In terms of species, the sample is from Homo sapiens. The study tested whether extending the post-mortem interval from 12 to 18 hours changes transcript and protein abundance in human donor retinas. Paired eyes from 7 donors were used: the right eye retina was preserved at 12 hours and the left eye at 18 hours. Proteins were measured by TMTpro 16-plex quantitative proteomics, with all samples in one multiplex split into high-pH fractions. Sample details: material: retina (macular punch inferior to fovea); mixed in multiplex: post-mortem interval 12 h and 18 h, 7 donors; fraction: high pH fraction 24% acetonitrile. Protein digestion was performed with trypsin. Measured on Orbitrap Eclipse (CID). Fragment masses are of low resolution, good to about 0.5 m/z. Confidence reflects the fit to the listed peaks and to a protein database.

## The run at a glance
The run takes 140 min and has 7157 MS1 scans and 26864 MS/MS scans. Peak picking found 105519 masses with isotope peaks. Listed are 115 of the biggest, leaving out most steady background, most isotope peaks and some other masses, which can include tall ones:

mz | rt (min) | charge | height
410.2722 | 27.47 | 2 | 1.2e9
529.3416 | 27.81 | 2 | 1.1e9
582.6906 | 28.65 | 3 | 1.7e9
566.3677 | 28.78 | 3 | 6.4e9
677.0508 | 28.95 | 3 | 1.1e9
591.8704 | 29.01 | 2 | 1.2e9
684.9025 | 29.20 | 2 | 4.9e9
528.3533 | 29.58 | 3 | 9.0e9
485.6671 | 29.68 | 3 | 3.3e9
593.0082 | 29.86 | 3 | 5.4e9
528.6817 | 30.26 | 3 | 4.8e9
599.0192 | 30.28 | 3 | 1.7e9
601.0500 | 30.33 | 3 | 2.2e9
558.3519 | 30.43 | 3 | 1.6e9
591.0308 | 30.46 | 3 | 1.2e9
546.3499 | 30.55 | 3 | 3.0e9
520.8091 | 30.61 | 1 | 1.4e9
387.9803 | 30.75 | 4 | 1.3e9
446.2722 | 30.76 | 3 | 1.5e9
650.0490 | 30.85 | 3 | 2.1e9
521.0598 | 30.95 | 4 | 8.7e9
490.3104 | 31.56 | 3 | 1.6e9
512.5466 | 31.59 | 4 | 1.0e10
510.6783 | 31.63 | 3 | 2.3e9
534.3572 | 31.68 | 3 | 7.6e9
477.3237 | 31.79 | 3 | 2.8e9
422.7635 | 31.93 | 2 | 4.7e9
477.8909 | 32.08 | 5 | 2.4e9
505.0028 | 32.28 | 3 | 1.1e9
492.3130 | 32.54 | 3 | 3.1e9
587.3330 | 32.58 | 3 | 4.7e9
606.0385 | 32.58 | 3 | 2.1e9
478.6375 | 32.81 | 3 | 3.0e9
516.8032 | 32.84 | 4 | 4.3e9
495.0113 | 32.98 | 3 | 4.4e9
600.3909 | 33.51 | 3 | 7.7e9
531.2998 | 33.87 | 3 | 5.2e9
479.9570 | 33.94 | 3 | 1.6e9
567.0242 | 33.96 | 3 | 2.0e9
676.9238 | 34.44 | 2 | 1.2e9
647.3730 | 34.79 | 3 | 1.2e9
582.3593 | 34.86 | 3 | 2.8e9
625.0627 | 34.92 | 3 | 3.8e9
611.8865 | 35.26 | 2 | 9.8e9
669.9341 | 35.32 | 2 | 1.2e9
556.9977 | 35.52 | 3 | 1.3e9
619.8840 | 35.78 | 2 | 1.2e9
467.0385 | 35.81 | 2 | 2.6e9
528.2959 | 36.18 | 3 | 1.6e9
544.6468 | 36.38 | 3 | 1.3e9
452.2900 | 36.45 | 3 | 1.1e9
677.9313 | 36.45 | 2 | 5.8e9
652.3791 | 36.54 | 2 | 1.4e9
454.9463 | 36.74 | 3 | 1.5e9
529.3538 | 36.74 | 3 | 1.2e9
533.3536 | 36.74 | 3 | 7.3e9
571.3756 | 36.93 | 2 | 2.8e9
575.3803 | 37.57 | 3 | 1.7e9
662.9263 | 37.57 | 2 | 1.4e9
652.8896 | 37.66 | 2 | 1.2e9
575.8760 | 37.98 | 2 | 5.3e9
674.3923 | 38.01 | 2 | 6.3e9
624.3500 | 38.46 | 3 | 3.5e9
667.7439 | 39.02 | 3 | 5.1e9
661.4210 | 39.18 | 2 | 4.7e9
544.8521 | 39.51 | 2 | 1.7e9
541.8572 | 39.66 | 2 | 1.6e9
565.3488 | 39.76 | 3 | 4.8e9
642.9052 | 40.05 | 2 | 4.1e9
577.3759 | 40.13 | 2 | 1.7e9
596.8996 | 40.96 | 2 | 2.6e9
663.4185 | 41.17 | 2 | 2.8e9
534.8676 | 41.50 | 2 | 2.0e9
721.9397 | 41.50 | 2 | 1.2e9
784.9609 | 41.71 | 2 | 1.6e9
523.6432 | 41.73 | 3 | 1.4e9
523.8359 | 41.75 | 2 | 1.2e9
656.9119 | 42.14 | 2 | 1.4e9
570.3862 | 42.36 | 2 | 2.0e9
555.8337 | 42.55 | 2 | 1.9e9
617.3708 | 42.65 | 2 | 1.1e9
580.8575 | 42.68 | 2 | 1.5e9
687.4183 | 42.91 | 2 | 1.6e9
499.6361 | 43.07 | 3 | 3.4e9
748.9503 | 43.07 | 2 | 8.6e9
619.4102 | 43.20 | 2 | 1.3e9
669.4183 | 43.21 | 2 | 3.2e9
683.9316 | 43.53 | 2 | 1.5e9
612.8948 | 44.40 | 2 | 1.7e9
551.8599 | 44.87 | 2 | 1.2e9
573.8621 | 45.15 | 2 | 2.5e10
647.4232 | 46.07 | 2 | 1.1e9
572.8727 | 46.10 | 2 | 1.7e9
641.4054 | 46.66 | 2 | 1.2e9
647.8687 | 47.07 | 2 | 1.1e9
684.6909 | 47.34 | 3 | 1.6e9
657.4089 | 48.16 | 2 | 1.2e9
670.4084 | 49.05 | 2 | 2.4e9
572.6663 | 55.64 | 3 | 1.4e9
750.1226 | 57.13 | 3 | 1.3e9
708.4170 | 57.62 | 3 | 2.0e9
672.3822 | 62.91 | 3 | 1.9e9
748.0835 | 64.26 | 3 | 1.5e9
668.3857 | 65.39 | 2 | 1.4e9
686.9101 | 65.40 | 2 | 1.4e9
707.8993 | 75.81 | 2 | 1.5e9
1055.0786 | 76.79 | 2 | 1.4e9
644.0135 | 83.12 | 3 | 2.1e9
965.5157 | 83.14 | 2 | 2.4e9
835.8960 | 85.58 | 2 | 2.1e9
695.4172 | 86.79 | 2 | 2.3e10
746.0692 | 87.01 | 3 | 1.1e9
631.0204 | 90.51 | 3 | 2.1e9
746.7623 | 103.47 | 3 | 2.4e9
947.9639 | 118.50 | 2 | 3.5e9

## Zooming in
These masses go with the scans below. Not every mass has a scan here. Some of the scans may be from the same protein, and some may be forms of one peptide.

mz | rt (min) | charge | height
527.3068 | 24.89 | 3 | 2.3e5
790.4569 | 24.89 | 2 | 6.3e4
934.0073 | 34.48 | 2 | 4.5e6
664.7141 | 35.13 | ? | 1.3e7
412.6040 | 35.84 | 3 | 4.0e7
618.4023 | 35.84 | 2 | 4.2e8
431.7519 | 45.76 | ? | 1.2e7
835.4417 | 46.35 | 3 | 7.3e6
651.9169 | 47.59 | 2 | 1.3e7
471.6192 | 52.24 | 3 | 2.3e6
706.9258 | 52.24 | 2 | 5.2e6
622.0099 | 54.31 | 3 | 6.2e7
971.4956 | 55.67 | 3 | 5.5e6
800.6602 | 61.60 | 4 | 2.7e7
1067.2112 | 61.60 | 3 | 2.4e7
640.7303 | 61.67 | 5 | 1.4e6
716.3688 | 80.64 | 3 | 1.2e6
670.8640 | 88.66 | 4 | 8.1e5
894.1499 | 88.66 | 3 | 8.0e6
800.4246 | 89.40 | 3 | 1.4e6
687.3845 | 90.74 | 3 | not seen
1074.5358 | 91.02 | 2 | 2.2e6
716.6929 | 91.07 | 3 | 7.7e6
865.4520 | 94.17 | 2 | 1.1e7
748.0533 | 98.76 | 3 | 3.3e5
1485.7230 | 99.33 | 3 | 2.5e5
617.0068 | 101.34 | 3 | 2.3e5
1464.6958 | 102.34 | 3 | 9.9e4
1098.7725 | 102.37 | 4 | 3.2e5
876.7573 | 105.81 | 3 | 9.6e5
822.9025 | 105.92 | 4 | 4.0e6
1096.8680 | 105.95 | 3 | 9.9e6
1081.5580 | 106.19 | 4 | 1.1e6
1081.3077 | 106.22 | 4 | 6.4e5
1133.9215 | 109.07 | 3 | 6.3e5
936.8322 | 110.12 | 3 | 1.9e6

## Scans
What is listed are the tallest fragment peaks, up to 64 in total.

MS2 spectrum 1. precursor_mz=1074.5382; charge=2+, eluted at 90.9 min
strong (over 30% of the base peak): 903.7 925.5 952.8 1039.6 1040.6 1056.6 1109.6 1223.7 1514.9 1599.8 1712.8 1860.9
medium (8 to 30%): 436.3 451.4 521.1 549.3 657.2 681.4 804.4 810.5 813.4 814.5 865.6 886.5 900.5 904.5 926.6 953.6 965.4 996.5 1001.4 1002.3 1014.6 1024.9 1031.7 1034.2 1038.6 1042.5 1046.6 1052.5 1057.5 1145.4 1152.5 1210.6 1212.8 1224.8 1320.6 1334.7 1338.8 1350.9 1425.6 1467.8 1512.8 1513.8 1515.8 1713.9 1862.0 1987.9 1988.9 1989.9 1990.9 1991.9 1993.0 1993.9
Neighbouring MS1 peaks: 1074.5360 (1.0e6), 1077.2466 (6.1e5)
Top hit: (+304.21)-MLSSSDAITQEFMDLR, very high, 99%
From: Microtubule-actin cross-linking factor 1, isoforms 1/2/3/4/5 (MACF1, Q9UPN3)
Peak identities:
b1	436.3
b2	549.3
y5	681.4
y6 or b5	810.5
b6	925.5
b6 isotope	926.6
b7	996.5
y8	1039.6
y8 isotope	1040.6
b8	1109.6
y9	1152.5
b9	1210.6
y10	1223.7
y10 isotope	1224.8
y11-H2O or b10-H2O	1320.6
b10 or y11	1338.8
y12	1425.6
b11	1467.8
y13	1512.8
y14	1599.8
y15	1712.8
y15 isotope	1713.9
b14	1860.9
b14 isotope	1862.0

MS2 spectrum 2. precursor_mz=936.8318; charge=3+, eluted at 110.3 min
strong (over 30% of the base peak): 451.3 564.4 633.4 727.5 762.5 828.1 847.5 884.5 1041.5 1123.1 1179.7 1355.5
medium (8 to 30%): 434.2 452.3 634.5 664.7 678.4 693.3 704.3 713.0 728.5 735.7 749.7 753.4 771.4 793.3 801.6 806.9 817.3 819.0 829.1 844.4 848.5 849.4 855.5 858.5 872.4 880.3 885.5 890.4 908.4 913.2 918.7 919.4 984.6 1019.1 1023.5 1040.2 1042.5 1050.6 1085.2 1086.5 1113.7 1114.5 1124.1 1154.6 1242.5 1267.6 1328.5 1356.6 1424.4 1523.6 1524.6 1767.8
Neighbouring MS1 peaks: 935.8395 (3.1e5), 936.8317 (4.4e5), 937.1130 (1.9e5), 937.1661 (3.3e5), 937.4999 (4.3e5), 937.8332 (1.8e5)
Top hit: (+304.21)-EAQTLC(+47.98)DELSVLIGEQYLK(+304.21), high, 85%
From: Microtubule-actin cross-linking factor 1, isoforms 1/2/3/4/5 (MACF1, Q9UPN3)
Peak identities:
b1	434.2
y1	451.3
y1 isotope	452.3
y2	564.4
b3	633.4
b9 2+	678.4
b10-H2O 2+	713.0
y3	727.5
y3 isotope	728.5
b11-H2O 2+	762.5
b11 2+	771.4
b12-H2O 2+	819.0
b12 2+	828.1
b5	847.5
y4	855.5
b13 2+	884.5
b14 2+	913.2
y5	984.6
y6-H2O	1023.5
y6 or b16 2+	1041.5
b17 2+	1123.1
y7	1154.6
b18 2+	1179.7
b8	1242.5
y8	1267.6
b9	1355.5
b9 isotope	1356.6
b13	1767.8

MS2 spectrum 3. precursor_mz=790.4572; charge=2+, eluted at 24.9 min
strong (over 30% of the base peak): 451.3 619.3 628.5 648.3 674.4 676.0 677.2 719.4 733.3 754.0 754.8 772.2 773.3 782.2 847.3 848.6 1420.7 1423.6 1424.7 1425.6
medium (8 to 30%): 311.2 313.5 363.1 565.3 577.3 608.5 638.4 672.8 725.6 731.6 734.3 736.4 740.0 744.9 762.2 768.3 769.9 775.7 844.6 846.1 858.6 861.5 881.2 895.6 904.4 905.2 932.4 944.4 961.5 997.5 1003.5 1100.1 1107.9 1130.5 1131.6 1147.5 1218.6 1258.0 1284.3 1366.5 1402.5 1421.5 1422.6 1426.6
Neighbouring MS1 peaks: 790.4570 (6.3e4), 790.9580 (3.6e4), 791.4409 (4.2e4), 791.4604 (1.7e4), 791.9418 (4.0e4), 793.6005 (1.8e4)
Top hit: (+304.21)-GSQAAQGGPAK(+304.21), very high, 99%
From: Calcium/calmodulin-dependent protein kinase kinase 1 (CAMKK1, Q8N5S9)
Peak identities:
y1	451.3
b3	577.3
y3	619.3
b4	648.3
b5	719.4
y5	733.3
y5 isotope	734.3
b6	847.3
y6	861.5
b7	904.4
y7	932.4
b8-NH3	944.4
b8	961.5
y8	1003.5
y10	1218.6

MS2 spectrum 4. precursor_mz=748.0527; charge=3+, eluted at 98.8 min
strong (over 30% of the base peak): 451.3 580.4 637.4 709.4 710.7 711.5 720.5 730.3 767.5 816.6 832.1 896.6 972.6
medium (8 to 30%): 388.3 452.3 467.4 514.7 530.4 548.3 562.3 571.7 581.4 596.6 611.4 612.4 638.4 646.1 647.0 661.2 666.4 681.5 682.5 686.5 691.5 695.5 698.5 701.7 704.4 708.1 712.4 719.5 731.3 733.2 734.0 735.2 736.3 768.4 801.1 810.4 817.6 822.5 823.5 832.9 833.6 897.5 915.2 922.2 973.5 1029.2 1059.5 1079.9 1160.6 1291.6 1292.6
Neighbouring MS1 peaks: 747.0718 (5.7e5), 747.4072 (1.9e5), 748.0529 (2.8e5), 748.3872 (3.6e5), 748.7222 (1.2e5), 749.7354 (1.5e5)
Top hit: (+304.21)-N(+0.98)YFSELTMELEEK(+304.21), high, 95%
From: Microtubule-actin cross-linking factor 1, isoforms 1/2/3/4/5 (MACF1, Q9UPN3)
Peak identities:
y1	451.3
y1 isotope	452.3
b6 2+	530.4
y2-H2O	562.3
y2	580.4
y2 isotope	581.4
b8-H2O 2+	637.4
y3	709.4
b9 2+	710.7
b3	730.3
b3 isotope	731.3
b10 2+	767.5
y4	822.5
y4 isotope	823.5
b11 2+	832.1
b12 2+	896.6
b6	1059.5
b7	1160.6
b8	1291.6
b8 isotope	1292.6

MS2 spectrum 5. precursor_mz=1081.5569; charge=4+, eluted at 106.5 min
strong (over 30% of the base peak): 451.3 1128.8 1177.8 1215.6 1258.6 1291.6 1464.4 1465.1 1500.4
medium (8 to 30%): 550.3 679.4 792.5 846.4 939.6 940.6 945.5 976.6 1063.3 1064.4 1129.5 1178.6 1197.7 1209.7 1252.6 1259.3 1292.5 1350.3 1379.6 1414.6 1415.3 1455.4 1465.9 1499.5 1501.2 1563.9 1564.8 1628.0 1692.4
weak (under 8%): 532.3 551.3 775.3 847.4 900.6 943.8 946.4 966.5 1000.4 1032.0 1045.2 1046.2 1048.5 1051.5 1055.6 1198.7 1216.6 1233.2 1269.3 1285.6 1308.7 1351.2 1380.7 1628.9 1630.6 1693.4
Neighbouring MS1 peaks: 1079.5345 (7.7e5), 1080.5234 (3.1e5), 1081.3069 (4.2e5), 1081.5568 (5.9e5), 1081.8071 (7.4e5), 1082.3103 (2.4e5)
Top hit: (+304.21)-NFTQGLVEDAPDGSDASQLLHQAEVAQQEFLEVK(+304.21) with an M+1 precursor, high, 85%
From: Microtubule-actin cross-linking factor 1, isoforms 1/2/3/4/5 (MACF1, Q9UPN3)
Peak identities:
y1	451.3
y2-H2O	532.3
y2	550.3
y2 isotope	551.3
y3	679.4
y4	792.5
y5	939.6
y5 isotope	940.6
y6-NH3	1051.5
b9-NH3	1291.6
b9-NH3 isotope	1292.5
b9	1308.7
b23 2+	1350.3
b10	1379.6
b10 isotope	1380.7
b24 2+	1414.6
b25-H2O 2+	1455.4
b25 2+	1464.4
b26 2+ or y25-NH3 2+	1499.5
b27 2+	1563.9
b28 2+	1628.0
b29 2+	1692.4

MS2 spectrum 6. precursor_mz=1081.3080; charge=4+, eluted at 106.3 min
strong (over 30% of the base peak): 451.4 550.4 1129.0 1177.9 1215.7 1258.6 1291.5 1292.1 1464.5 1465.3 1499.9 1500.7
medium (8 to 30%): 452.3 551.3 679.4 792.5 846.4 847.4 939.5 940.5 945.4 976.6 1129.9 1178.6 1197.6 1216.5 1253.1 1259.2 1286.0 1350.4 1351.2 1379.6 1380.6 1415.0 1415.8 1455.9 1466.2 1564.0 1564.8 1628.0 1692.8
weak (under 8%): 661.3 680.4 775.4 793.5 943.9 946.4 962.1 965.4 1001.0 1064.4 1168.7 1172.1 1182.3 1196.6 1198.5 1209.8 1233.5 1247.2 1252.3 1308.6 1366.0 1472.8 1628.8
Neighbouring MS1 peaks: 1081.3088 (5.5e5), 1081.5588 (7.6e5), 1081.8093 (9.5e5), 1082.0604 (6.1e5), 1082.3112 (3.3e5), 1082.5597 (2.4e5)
Top hit: (+304.21)-NFTQGLVEDAPDGSDASQLLHQAEVAQQEFLEVK(+304.21), very high, 99%
From: Microtubule-actin cross-linking factor 1, isoforms 1/2/3/4/5 (MACF1, Q9UPN3)
Peak identities:
y1	451.4
y1 isotope	452.3
y2	550.4
y2 isotope	551.3
y3-H2O	661.3
y3	679.4
y3 isotope	680.4
y4-NH3	775.4
y4	792.5
y4 isotope	793.5
y5	939.5
y5 isotope	940.5
b6	965.4
y7-H2O	1178.6
b20 2+	1182.3
y7	1196.6
y32 3+	1253.1
b9	1308.6
b23 2+	1350.4
b10	1379.6
b10 isotope	1380.6
b24 2+ or y23-H2O 2+	1415.0
b25 2+	1464.5
b26 2+	1499.9
b27 2+	1564.0
b28 2+	1628.0

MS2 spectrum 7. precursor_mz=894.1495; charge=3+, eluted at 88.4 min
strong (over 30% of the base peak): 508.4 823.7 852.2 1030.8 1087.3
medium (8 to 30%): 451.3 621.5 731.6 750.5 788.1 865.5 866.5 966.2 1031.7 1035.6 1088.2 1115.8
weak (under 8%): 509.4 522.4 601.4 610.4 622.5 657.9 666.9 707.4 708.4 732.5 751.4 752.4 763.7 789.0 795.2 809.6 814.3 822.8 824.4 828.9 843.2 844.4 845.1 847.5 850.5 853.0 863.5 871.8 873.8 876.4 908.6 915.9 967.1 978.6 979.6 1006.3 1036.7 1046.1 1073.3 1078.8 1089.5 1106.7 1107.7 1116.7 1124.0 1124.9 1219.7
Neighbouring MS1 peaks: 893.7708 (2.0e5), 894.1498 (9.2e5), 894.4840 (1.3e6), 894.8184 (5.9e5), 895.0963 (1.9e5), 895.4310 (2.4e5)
Top hit: (+304.21)-DHSPDLYSLELAGLDEIGK(+304.21), very high, 99%
From: Renin receptor (ATP6AP2, O75787)
Peak identities:
y1	451.3
y2	508.4
y2 isotope	509.4
y3	621.5
y3 isotope	622.5
y11 2+ or b10 2+	731.6
y4	750.5
y4 isotope	751.4
b11 2+	788.1
b12 2+	823.7
b13 2+	852.2
y5	865.5
b14 2+	908.6
b15 2+	966.2
y6	978.6
y6 isotope	979.6
b16 2+	1030.8
y7	1035.6
y7 isotope	1036.7
b17 2+	1087.3
y8	1106.7
y8 isotope	1107.7
b18 2+	1115.8

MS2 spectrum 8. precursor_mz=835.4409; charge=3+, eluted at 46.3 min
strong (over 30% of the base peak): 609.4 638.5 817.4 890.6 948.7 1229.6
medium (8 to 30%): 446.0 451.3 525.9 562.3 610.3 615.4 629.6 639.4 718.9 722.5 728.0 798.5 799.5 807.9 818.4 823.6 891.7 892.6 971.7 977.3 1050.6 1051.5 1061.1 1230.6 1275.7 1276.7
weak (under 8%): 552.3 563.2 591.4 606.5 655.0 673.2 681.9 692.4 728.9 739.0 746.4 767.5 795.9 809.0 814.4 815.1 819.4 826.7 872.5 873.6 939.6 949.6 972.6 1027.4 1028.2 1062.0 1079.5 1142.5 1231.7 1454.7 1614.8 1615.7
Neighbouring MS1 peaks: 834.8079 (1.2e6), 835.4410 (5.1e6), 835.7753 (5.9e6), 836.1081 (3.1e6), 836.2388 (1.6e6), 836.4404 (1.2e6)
Top hit: (+304.21)-GAEPSAPGGGGSPGAC(+57.02)PALGTK(+304.21), very high, 99%
From: Reticulon-3 (RTN3, O95197)
Peak identities:
y6 2+	446.0
y1	451.3
y7 2+	525.9
y2	552.3
b3	562.3
b3 isotope	563.2
y3-H2O	591.4
b12-H2O 2+	606.5
y3	609.4
y3 isotope	610.3
b12 2+	615.4
y10 2+	638.5
b13-H2O 2+	655.0
y11 2+	681.9
b14 2+	692.4
b15-H2O 2+	718.9
y4	722.5
b15 2+	728.0
y13 2+	739.0
b5	746.4
y14 2+	767.5
y15 2+	795.9
b16 2+	807.9
b6	817.4
b6 isotope	818.4
y6-H2O	872.5
y6	890.6
y6 isotope	891.7
b19-H2O 2+	939.6
b19 2+	948.7
b20 2+	977.3
y7	1050.6
y7 isotope	1051.5
b11	1142.5
b12	1229.6
b12 isotope	1230.6
y10	1275.7
y10 isotope	1276.7
b15	1454.7
b16	1614.8
b16 isotope	1615.7

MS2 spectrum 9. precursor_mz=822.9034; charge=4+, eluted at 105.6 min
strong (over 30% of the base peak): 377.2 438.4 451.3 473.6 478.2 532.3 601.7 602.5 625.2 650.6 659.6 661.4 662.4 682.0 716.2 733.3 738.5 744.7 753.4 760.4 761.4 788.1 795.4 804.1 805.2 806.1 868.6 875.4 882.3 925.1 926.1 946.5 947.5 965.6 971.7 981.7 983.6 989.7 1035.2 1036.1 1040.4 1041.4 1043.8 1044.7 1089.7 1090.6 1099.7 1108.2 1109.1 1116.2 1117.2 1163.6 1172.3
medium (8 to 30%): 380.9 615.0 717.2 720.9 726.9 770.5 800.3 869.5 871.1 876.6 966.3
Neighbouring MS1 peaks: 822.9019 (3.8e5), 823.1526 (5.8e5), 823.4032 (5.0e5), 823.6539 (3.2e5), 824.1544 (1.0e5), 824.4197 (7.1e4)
Top hit: (+304.21)-QVEVDAQQC(+57.02)MLEILDTAGTEQFTAMR, very high, 99%
From: Ras-related protein Rap-1b (RAP1B, P61224) (or a close relative)
Peak identities:
y3	377.2
b4 2+	380.9
y4	478.2
b2	532.3
y5	625.2
b3	661.4
b3 isotope	662.4
y13 2+	720.9
y6	753.4
b4	760.4
b4 isotope	761.4
b5	875.4
y7	882.3
b13 2+	925.1
b6	946.5
b14 2+	981.7
y9	1040.4
y9 isotope	1041.4
b16 2+	1089.7
y19 2+	1108.2
y20 2+	1172.3

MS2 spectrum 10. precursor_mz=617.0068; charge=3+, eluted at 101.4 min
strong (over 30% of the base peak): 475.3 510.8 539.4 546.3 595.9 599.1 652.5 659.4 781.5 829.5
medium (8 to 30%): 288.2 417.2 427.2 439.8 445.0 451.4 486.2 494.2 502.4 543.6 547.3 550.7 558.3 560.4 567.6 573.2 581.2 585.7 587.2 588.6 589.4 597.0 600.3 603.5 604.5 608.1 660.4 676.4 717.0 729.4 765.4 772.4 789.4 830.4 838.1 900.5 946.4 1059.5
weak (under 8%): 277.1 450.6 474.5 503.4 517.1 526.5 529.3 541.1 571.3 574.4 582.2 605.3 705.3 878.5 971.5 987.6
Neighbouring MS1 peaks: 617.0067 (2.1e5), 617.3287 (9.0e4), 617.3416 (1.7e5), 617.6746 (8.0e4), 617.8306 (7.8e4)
Top hit: (+304.21)-VDDMLAAGLLEELR, very high, 99%
From: tRNA dimethylallyltransferase (TRIT1, Q9H3H1)
Peak identities:
y2	288.2
y3	417.2
y8 2+	450.6
b6 2+	475.3
y9 2+	486.2
b7 2+	510.8
y4-NH3	529.3
b8 2+	539.4
y4	546.3
y4 isotope	547.3
b9 2+	595.9
b10 2+	652.5
y5	659.4
y5 isotope	660.4
b11 2+	717.0
b4	765.4
y6 or b12-H2O 2+	772.4
b12 2+	781.5
y7	829.5
y7 isotope	830.4
b13 2+	838.1
b5	878.5
y8	900.5
y9	971.5

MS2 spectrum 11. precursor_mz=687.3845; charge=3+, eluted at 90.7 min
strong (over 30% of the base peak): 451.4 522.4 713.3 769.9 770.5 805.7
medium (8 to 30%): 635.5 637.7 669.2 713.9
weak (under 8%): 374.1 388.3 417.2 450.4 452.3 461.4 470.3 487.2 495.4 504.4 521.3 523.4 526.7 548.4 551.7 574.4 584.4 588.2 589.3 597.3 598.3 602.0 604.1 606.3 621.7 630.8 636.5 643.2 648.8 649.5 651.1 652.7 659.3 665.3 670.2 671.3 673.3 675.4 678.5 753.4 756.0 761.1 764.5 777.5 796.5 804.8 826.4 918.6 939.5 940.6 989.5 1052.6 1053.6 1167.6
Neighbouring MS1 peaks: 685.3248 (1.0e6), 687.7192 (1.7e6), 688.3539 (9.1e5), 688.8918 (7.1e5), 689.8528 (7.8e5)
Top hit: (+304.21)-N(+0.98)SVFSVLDEEIAK(+304.21), high, 95%
From: Microtubule-actin cross-linking factor 1, isoforms 1/2/3/4/5 (MACF1, Q9UPN3)
Peak identities:
y1	451.4
y1 isotope	452.3
b6 2+	470.3
y2-H2O	504.4
y2	522.4
y2 isotope	523.4
b3	606.3
y3	635.5
y3 isotope	636.5
b9 2+	648.8
b10 2+	713.3
b4	753.4
y4	764.5
b11 2+	769.9
y11 2+	777.5
b12 2+	805.7
b6	939.5
b6 isotope	940.6
b7	1052.6
b7 isotope	1053.6
b8	1167.6

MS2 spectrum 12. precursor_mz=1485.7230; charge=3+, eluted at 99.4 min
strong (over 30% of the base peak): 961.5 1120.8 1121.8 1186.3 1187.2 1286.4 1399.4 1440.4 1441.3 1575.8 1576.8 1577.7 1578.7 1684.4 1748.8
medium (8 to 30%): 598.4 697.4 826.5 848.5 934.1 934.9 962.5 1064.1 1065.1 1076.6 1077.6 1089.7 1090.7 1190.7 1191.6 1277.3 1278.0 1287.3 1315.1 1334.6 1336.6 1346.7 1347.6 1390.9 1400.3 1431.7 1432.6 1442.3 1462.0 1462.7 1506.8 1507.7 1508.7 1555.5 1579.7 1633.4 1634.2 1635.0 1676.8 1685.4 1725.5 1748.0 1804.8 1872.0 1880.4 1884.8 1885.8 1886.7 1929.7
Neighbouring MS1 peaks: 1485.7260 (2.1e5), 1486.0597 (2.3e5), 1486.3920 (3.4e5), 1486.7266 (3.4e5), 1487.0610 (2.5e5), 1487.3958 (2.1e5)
Top hit: no reliable match

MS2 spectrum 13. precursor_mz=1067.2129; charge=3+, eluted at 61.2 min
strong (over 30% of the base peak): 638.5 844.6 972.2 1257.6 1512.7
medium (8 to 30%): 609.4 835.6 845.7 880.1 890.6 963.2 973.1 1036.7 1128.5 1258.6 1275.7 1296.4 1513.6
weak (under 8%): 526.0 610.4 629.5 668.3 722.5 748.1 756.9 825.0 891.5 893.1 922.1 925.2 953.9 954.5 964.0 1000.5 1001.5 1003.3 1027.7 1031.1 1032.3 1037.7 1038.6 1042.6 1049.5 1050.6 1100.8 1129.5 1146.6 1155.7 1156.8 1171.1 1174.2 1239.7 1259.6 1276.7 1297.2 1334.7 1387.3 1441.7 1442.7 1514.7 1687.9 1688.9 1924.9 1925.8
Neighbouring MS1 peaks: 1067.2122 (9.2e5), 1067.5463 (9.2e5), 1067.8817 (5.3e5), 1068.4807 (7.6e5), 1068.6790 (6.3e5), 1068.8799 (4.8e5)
Against scan 8, the neutral mass is about 695.32 Da heavier. The peaks in common include scan 8's y3, y4, y6, y7, y10 and y10 2+. Moved by the same mass, divided by the ion's charge: scan 8's b3 to 1257.6 (b10 here), b5 to 1441.7 (b12 here), b6 to 1512.7 (b13 here), b12 to 1924.9 (b19 here), b16 2+ to 1155.7 (b23 2+ here).
Top hit: (+304.21)-SISSSSFGAEPSAPGGGGSPGAC(+57.02)PALGTK(+304.21), high, 90%
From: Reticulon-3 (RTN3, O95197)
Peak identities:
y3	609.4
y3 isotope	610.4
y10 2+	638.5
y4	722.5
b15-H2O 2+	825.0
y16-H2O 2+	835.6
y16 2+	844.6
y17 2+	880.1
y6	890.6
y6 isotope	891.5
b19 2+ or y19-H2O 2+	963.2
y19 2+	972.2
b7	1000.5
b7 isotope	1001.5
y20-H2O 2+	1027.7
b21-H2O 2+	1031.1
y20 2+	1036.7
y7	1050.6
y22 2+	1100.8
b9	1128.5
b9 isotope	1129.5
b23-H2O 2+	1146.6
b23 2+	1155.7
y23 2+	1174.2
b10	1257.6
b10 isotope	1258.6
y10	1275.7
y10 isotope	1276.7
b26 2+	1296.4
b12	1441.7
b12 isotope	1442.7
b13	1512.7
b13 isotope	1513.6
y16	1687.9
y16 isotope	1688.9
b19	1924.9
b19 isotope	1925.8

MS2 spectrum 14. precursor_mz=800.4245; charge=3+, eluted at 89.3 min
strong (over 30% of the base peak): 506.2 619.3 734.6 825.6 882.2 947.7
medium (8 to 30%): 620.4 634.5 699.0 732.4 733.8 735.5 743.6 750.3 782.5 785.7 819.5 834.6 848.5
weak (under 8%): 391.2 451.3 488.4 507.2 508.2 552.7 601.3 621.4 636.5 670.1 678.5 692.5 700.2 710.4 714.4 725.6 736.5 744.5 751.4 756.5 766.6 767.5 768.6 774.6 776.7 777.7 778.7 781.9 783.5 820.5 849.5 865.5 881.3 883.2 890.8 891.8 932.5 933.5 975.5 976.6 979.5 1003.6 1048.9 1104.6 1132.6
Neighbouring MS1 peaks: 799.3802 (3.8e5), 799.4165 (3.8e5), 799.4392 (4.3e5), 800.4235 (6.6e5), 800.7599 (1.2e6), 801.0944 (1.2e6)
Top hit: (+304.21)-TESLIQQYEAISLLN(+0.98)SER, high, 95%
From: Microtubule-actin cross-linking factor 1, isoforms 1/2/3/4/5 (MACF1, Q9UPN3)
Peak identities:
y3	391.2
y4	506.2
y4 isotope	507.2
y5-H2O	601.3
y5	619.3
y5 isotope	620.4
b8 2+	634.5
b9 2+	699.0
y6-H2O	714.4
y6	732.4
b10 2+	734.6
y7	819.5
b12-H2O 2+	825.6
b12 2+	834.6
b5	848.5
b5 isotope	849.5
b13-H2O 2+	882.2
y8	932.5
y8 isotope	933.5
b14 2+	947.7
b6	976.6
y9	1003.6
b7	1104.6
y10	1132.6

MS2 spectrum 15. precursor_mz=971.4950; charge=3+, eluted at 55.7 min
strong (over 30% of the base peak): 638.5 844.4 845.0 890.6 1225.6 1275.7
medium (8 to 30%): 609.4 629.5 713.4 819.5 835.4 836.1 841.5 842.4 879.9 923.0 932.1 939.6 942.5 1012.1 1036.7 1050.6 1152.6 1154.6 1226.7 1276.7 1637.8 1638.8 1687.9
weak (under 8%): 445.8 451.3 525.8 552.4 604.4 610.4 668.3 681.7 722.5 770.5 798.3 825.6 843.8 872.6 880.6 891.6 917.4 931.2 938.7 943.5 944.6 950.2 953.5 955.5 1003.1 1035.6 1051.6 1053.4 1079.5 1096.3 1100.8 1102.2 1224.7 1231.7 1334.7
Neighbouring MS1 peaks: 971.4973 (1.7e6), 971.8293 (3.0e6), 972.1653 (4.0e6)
Against scan 13, the neutral mass is about 287.15 Da lighter. The peaks in common include scan 13's y7, y10, y10 2+, y16, y16 2+, y17 2+, y20 2+ and y22 2+. Shifted by that mass: that scan's b7 to 713.4 (b4 here), b9 to 841.5 (b6 here), b12 to 1154.6 (b9 here), b13 to 1225.6 (b10 here), b19 to 1637.8 (b16 here).
Top hit: (+304.21)-SSSFGAEPSAPGGGGSPGAC(+57.02)PALGTK(+304.21), very high, 99%
From: Reticulon-3 (RTN3, O95197)
Peak identities:
y6 2+	445.8
y7 2+	525.8
y2	552.4
y3	609.4
y3 isotope	610.4
y10 2+	638.5
b4	713.4
y4	722.5
b5	770.5
b16 2+	819.5
y16-H2O 2+	835.4
b6	841.5
b6 isotope	842.4
y16 2+	844.4
y6-H2O	872.6
y17 2+	879.9
y6	890.6
y6 isotope	891.6
b19-H2O 2+	923.0
b19 2+	932.1
a7	942.5
b20-H2O 2+	1003.1
b20 2+	1012.1
y20 2+	1036.7
y7	1050.6
y22 2+	1100.8
b23 2+	1152.6
b9	1154.6
b10	1225.6
b10 isotope	1226.7
b25 2+	1231.7
y10	1275.7
y10 isotope	1276.7
b16	1637.8
b16 isotope	1638.8
y16	1687.9

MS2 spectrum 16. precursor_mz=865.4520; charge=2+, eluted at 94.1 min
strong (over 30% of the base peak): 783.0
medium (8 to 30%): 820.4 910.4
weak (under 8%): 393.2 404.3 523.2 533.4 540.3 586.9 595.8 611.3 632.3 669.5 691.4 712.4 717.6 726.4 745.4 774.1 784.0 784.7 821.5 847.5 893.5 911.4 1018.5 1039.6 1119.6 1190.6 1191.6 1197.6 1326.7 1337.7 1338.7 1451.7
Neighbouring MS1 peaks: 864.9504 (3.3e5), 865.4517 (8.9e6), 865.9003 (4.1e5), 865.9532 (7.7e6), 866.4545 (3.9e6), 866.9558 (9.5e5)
Top hit: (+304.21)-VEGTEPTTAFNLF, very high, 99%
From: Nucleolin (NCL, P19338)
Peak identities:
y3	393.2
b1	404.3
b2	533.4
y4	540.3
y5	611.3
b4	691.4
y6	712.4
b5	820.4
b5 isotope	821.5
y8	910.4
y8 isotope	911.4
b7	1018.5
b8	1119.6
b9	1190.6
b9 isotope	1191.6
y12	1326.7
b10	1337.7
b10 isotope	1338.7
b11	1451.7

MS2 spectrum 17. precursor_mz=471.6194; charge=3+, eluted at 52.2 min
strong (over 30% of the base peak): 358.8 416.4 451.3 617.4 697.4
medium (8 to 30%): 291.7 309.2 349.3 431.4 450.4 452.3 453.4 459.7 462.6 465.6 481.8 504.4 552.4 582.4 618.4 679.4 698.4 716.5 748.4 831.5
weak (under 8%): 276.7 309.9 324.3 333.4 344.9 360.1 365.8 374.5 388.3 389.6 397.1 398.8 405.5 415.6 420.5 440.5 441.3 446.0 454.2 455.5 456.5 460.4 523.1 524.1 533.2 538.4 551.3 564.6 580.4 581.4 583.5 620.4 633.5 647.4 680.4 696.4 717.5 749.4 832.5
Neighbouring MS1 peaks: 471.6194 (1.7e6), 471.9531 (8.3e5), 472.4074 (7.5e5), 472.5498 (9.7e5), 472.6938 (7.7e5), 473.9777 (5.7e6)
Top hit: (+304.21)-AQLVDMK(+304.21), very high, 99%
From: Fibrinogen alpha chain (FGA, P02671)
Peak identities:
y2 2+	291.7
b3 2+	309.2
y3 2+	349.3
b4 2+	358.8
y4 2+	398.8
b5 2+	416.4
y1	451.3
y1 isotope	452.3
b6 2+	481.8
b2	504.4
y2	582.4
y2 isotope	583.5
b3	617.4
b3 isotope	618.4
y3-H2O	679.4
y3	697.4
y3 isotope	698.4
b4	716.5
b4 isotope	717.5
b5	831.5
b5 isotope	832.5

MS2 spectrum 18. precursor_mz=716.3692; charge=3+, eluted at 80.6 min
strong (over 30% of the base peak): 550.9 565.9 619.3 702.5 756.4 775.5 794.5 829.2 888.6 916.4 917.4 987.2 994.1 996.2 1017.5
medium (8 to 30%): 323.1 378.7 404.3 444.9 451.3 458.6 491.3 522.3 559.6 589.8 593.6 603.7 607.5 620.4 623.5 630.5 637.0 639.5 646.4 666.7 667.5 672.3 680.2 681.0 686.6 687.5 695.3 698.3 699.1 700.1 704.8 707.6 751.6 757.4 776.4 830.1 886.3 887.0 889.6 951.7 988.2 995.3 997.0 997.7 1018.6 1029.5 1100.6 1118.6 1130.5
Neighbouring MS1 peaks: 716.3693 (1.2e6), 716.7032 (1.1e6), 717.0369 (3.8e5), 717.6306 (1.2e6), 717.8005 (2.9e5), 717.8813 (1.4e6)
Top hit: (+304.21)-VLEELETLC(+57.02)HQNMAR, very high, 99%
From: E3 ubiquitin-protein ligase Jade-2 (JADE2, Q9NQC1)
Peak identities:
y6 2+	378.7
b1	404.3
y11 3+ or y7 2+	458.6
y4	491.3
b7-H2O 2+	550.9
y9 2+	565.9
b8-H2O 2+	607.5
y5	619.3
y5 isotope	620.4
y10 2+	630.5
b3	646.4
y12 2+	751.6
y6	756.4
b4	775.5
b4 isotope	776.4
b11 2+	829.2
b12 2+	886.3
b5	888.6
b5 isotope	889.6
y7	916.4
y7 isotope	917.4
b13 2+	951.7
b14 2+	987.2
b6	1017.5
b6 isotope	1018.6
y8	1029.5
b7	1118.6
y9	1130.5

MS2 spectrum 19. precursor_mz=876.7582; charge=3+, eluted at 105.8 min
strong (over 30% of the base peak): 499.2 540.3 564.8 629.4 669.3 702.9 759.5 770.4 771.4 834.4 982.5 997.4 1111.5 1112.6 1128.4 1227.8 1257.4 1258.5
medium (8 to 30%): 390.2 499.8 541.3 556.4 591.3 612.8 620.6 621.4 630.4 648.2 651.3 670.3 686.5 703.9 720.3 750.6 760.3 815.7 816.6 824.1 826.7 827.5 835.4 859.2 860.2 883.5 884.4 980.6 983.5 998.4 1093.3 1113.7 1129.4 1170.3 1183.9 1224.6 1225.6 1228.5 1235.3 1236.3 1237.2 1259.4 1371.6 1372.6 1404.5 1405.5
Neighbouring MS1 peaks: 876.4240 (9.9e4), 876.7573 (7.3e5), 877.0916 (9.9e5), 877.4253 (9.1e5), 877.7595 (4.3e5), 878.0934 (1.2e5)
Top hit: (+304.21)-NGDENYMEFLEVLTEHLDR, very high, 99%
From: Solute carrier family 12 member 5 (SLC12A5, Q9H2X9)
Peak identities:
y4	540.3
y4 isotope	541.3
y9 2+	556.4
b7 2+	564.8
b3	591.3
y10 2+	612.8
b8 2+	629.4
y5-H2O	651.3
y5	669.3
y5 isotope	670.3
y11 2+	686.5
b9 2+	702.9
b4	720.3
b10 2+	759.5
y6	770.4
y6 isotope	771.4
b11 2+	824.1
b5	834.4
b5 isotope	835.4
y7	883.5
y7 isotope	884.4
b14 2+	980.6
y8	982.5
y8 isotope	983.5
b6	997.4
b6 isotope	998.4
y9	1111.5
y9 isotope	1112.6
b7	1128.4
b7 isotope	1129.4
b17 2+	1170.3
y10	1224.6
y10 isotope	1225.6
b18 2+	1227.8
b8	1257.4
b8 isotope	1258.5
y11	1371.6
y11 isotope	1372.6
b9	1404.5
b9 isotope	1405.5

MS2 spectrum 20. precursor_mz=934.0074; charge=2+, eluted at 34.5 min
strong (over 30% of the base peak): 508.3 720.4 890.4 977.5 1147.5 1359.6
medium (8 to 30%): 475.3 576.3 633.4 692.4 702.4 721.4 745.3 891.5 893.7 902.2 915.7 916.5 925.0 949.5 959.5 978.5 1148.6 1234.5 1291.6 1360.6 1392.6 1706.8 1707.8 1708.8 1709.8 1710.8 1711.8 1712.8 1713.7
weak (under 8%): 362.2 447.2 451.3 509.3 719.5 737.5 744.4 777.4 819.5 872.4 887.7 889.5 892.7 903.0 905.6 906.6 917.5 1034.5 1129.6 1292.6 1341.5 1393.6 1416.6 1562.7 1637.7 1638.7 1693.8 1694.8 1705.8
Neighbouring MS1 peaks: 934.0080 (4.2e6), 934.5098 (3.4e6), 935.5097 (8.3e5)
Top hit: (+304.21)-ETPSQENGPTAK(+304.21), moderate, 65%
From: Protein phosphatase 1G (PPM1G, O15355), if the peptide is right
Peak identities:
y1	451.3
y4-H2O or b4-NH3	702.4
b4	719.5
y4	720.4
y4 isotope	721.4
y5	777.4
a5	819.5
precursor-H2O 2+	925.0
b6-NH3	959.5
b8-H2O	1129.6
b8	1147.5

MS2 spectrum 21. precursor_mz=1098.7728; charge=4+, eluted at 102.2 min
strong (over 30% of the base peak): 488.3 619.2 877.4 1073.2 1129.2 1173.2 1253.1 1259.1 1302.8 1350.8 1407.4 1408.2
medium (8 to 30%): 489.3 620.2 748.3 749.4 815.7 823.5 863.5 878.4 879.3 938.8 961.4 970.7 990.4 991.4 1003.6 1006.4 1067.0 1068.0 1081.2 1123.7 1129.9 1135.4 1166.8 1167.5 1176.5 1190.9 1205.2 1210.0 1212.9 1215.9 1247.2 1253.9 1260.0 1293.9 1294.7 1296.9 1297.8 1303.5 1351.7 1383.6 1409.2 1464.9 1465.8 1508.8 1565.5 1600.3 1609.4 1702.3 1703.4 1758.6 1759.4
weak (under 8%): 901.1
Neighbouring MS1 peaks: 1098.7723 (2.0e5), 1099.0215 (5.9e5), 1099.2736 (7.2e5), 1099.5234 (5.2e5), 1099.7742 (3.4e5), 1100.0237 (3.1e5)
Top hit: (+304.21)-EYLIM(+15.99)GLDGATYDLEGHPQYLLDSNSWIEEMPSER, high, 90%
From: Complement C4-A (C4A, P0C0L4) (or a close relative)
Peak identities:
y4	488.3
y4 isotope	489.3
y5	619.2
y5 isotope	620.2
y6	748.3
y6 isotope	749.4
b4	823.5
y7	877.4
y7 isotope	878.4
y8	990.4
y9	1176.5
y31 3+	1190.9
b19 2+	1212.9
y21 2+	1259.1
b21 2+	1350.8
b10	1383.6
b22 2+	1407.4
b23 2+	1464.9
b25 2+	1565.5
b28 2+	1758.6

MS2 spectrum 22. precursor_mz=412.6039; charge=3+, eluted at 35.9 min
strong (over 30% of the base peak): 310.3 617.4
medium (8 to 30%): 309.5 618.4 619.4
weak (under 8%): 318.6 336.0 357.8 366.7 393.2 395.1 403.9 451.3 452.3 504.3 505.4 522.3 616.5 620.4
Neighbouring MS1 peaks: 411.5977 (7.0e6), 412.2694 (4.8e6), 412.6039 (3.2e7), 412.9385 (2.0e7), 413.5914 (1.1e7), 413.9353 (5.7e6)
Top hit: (+304.21)-GAAIPAK(+304.21), very high, 99%
From: Nucleolin (NCL, P19338)
Peak identities:
b4 2+	309.5
y3 2+	310.3
y1	451.3
y1 isotope	452.3
y2	522.3
b4	617.4
b4 isotope	618.4
y3	619.4
y3 isotope	620.4

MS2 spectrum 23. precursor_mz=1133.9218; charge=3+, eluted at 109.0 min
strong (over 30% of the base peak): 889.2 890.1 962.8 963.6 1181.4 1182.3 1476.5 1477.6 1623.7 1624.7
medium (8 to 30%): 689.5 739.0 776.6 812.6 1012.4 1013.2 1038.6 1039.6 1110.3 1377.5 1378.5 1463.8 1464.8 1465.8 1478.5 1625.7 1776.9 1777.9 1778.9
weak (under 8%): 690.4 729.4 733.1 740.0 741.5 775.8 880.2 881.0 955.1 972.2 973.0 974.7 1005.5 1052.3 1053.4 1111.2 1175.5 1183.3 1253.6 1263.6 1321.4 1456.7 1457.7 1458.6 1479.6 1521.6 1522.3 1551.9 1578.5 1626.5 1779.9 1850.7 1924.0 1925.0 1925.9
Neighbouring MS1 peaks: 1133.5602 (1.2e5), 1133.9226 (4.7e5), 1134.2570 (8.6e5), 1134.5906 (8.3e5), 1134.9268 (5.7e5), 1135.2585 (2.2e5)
Top hit: (+304.21)-DSEDDGEEPVVFPESPLQSPTVLVAVLAR, high, 90%
From: Procollagen galactosyltransferase 2 (COLGALT2, Q8IYK4)
Peak identities:
b10 2+	689.5
b11 2+	739.0
y7	741.5
y15 2+	775.8
b12 2+	812.6
y17 2+	889.2
y18 2+	962.8
y19 2+	1012.4
y10	1038.6
y10 isotope	1039.6
b7	1052.3
y21 2+	1110.3
b8	1181.4
y12	1253.6
b10	1377.5
y14	1463.8
b11	1476.5
b11 isotope	1477.6
b12	1623.7
b12 isotope	1624.7
y17	1776.9
y18	1924.0
y18 isotope	1925.0

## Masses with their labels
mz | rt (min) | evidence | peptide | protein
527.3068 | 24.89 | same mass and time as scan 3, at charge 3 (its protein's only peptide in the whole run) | (+304.21)-GSQAAQGGPAK(+304.21) | CAMKK1 (rests on one peptide)
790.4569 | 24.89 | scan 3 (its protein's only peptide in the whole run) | (+304.21)-GSQAAQGGPAK(+304.21) | CAMKK1 (rests on one peptide)
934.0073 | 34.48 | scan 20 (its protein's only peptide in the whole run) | (+304.21)-ETPSQENGPTAK(+304.21) (uncertain) | PPM1G, if the peptide is right (rests on one peptide)
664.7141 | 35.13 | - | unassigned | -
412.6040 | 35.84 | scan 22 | (+304.21)-GAAIPAK(+304.21) | NCL
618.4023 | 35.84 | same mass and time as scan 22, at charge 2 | (+304.21)-GAAIPAK(+304.21) | NCL
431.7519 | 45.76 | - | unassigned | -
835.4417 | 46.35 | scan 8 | (+304.21)-GAEPSAPGGGGSPGAC(+57.02)PALGTK(+304.21) | RTN3
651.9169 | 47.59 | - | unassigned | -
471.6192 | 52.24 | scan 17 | (+304.21)-AQLVDMK(+304.21) | FGA
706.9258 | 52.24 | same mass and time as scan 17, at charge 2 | (+304.21)-AQLVDMK(+304.21) | FGA
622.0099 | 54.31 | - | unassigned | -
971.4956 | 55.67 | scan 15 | (+304.21)-SSSFGAEPSAPGGGGSPGAC(+57.02)PALGTK(+304.21) | RTN3
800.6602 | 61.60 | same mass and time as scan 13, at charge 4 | (+304.21)-SISSSSFGAEPSAPGGGGSPGAC(+57.02)PALGTK(+304.21) | RTN3
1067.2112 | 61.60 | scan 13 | (+304.21)-SISSSSFGAEPSAPGGGGSPGAC(+57.02)PALGTK(+304.21) | RTN3
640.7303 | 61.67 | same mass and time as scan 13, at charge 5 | (+304.21)-SISSSSFGAEPSAPGGGGSPGAC(+57.02)PALGTK(+304.21) | RTN3
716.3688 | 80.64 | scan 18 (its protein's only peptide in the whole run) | (+304.21)-VLEELETLC(+57.02)HQNMAR | JADE2 (rests on one peptide)
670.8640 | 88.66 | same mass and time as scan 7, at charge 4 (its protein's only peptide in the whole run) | (+304.21)-DHSPDLYSLELAGLDEIGK(+304.21) | ATP6AP2 (rests on one peptide)
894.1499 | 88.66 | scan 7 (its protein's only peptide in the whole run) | (+304.21)-DHSPDLYSLELAGLDEIGK(+304.21) | ATP6AP2 (rests on one peptide)
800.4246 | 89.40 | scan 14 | (+304.21)-TESLIQQYEAISLLN(+0.98)SER | MACF1
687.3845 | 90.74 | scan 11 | (+304.21)-N(+0.98)SVFSVLDEEIAK(+304.21) | MACF1
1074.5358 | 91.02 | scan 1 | (+304.21)-MLSSSDAITQEFMDLR | MACF1
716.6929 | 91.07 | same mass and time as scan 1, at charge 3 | (+304.21)-MLSSSDAITQEFMDLR | MACF1
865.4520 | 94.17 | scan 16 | (+304.21)-VEGTEPTTAFNLF | NCL
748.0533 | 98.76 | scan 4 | (+304.21)-N(+0.98)YFSELTMELEEK(+304.21) | MACF1
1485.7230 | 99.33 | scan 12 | unassigned | -
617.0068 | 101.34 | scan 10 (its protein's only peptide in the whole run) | (+304.21)-VDDMLAAGLLEELR | TRIT1 (rests on one peptide)
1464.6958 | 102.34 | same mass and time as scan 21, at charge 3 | (+304.21)-EYLIM(+15.99)GLDGATYDLEGHPQYLLDSNSWIEEMPSER | C4A (or a close relative)
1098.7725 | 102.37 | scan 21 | (+304.21)-EYLIM(+15.99)GLDGATYDLEGHPQYLLDSNSWIEEMPSER | C4A (or a close relative)
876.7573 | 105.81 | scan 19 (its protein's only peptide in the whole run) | (+304.21)-NGDENYMEFLEVLTEHLDR | SLC12A5 (rests on one peptide)
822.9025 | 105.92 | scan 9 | (+304.21)-QVEVDAQQC(+57.02)MLEILDTAGTEQFTAMR | RAP1B (or a close relative)
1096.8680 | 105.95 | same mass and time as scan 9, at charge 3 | (+304.21)-QVEVDAQQC(+57.02)MLEILDTAGTEQFTAMR | RAP1B (or a close relative)
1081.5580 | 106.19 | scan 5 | (+304.21)-NFTQGLVEDAPDGSDASQLLHQAEVAQQEFLEVK(+304.21) with an M+1 precursor | MACF1
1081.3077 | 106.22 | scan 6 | (+304.21)-NFTQGLVEDAPDGSDASQLLHQAEVAQQEFLEVK(+304.21) | MACF1
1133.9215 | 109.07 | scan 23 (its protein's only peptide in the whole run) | (+304.21)-DSEDDGEEPVVFPESPLQSPTVLVAVLAR | COLGALT2 (rests on one peptide)
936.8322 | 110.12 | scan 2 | (+304.21)-EAQTLC(+47.98)DELSVLIGEQYLK(+304.21) | MACF1

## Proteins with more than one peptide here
- Scans 1, 2, 4, 5, 6, 11 and 14: 6 peptides of Microtubule-actin cross-linking factor 1, isoforms 1/2/3/4/5 (MACF1, Q9UPN3). These scans cover residues 720-732, 1211-1223, 1374-1389, 4747-4765, 5076-5109 and 5754-5771 of its 7388 residues.
- Scans 8, 13 and 15: 3 peptides of Reticulon-3 (RTN3, O95197). These scans cover residues 12-40 of its 1032 residues.
- Scans 16 and 22: 2 peptides of Nucleolin (NCL, P19338). These scans cover residues 126-132 and 298-310 of its 710 residues.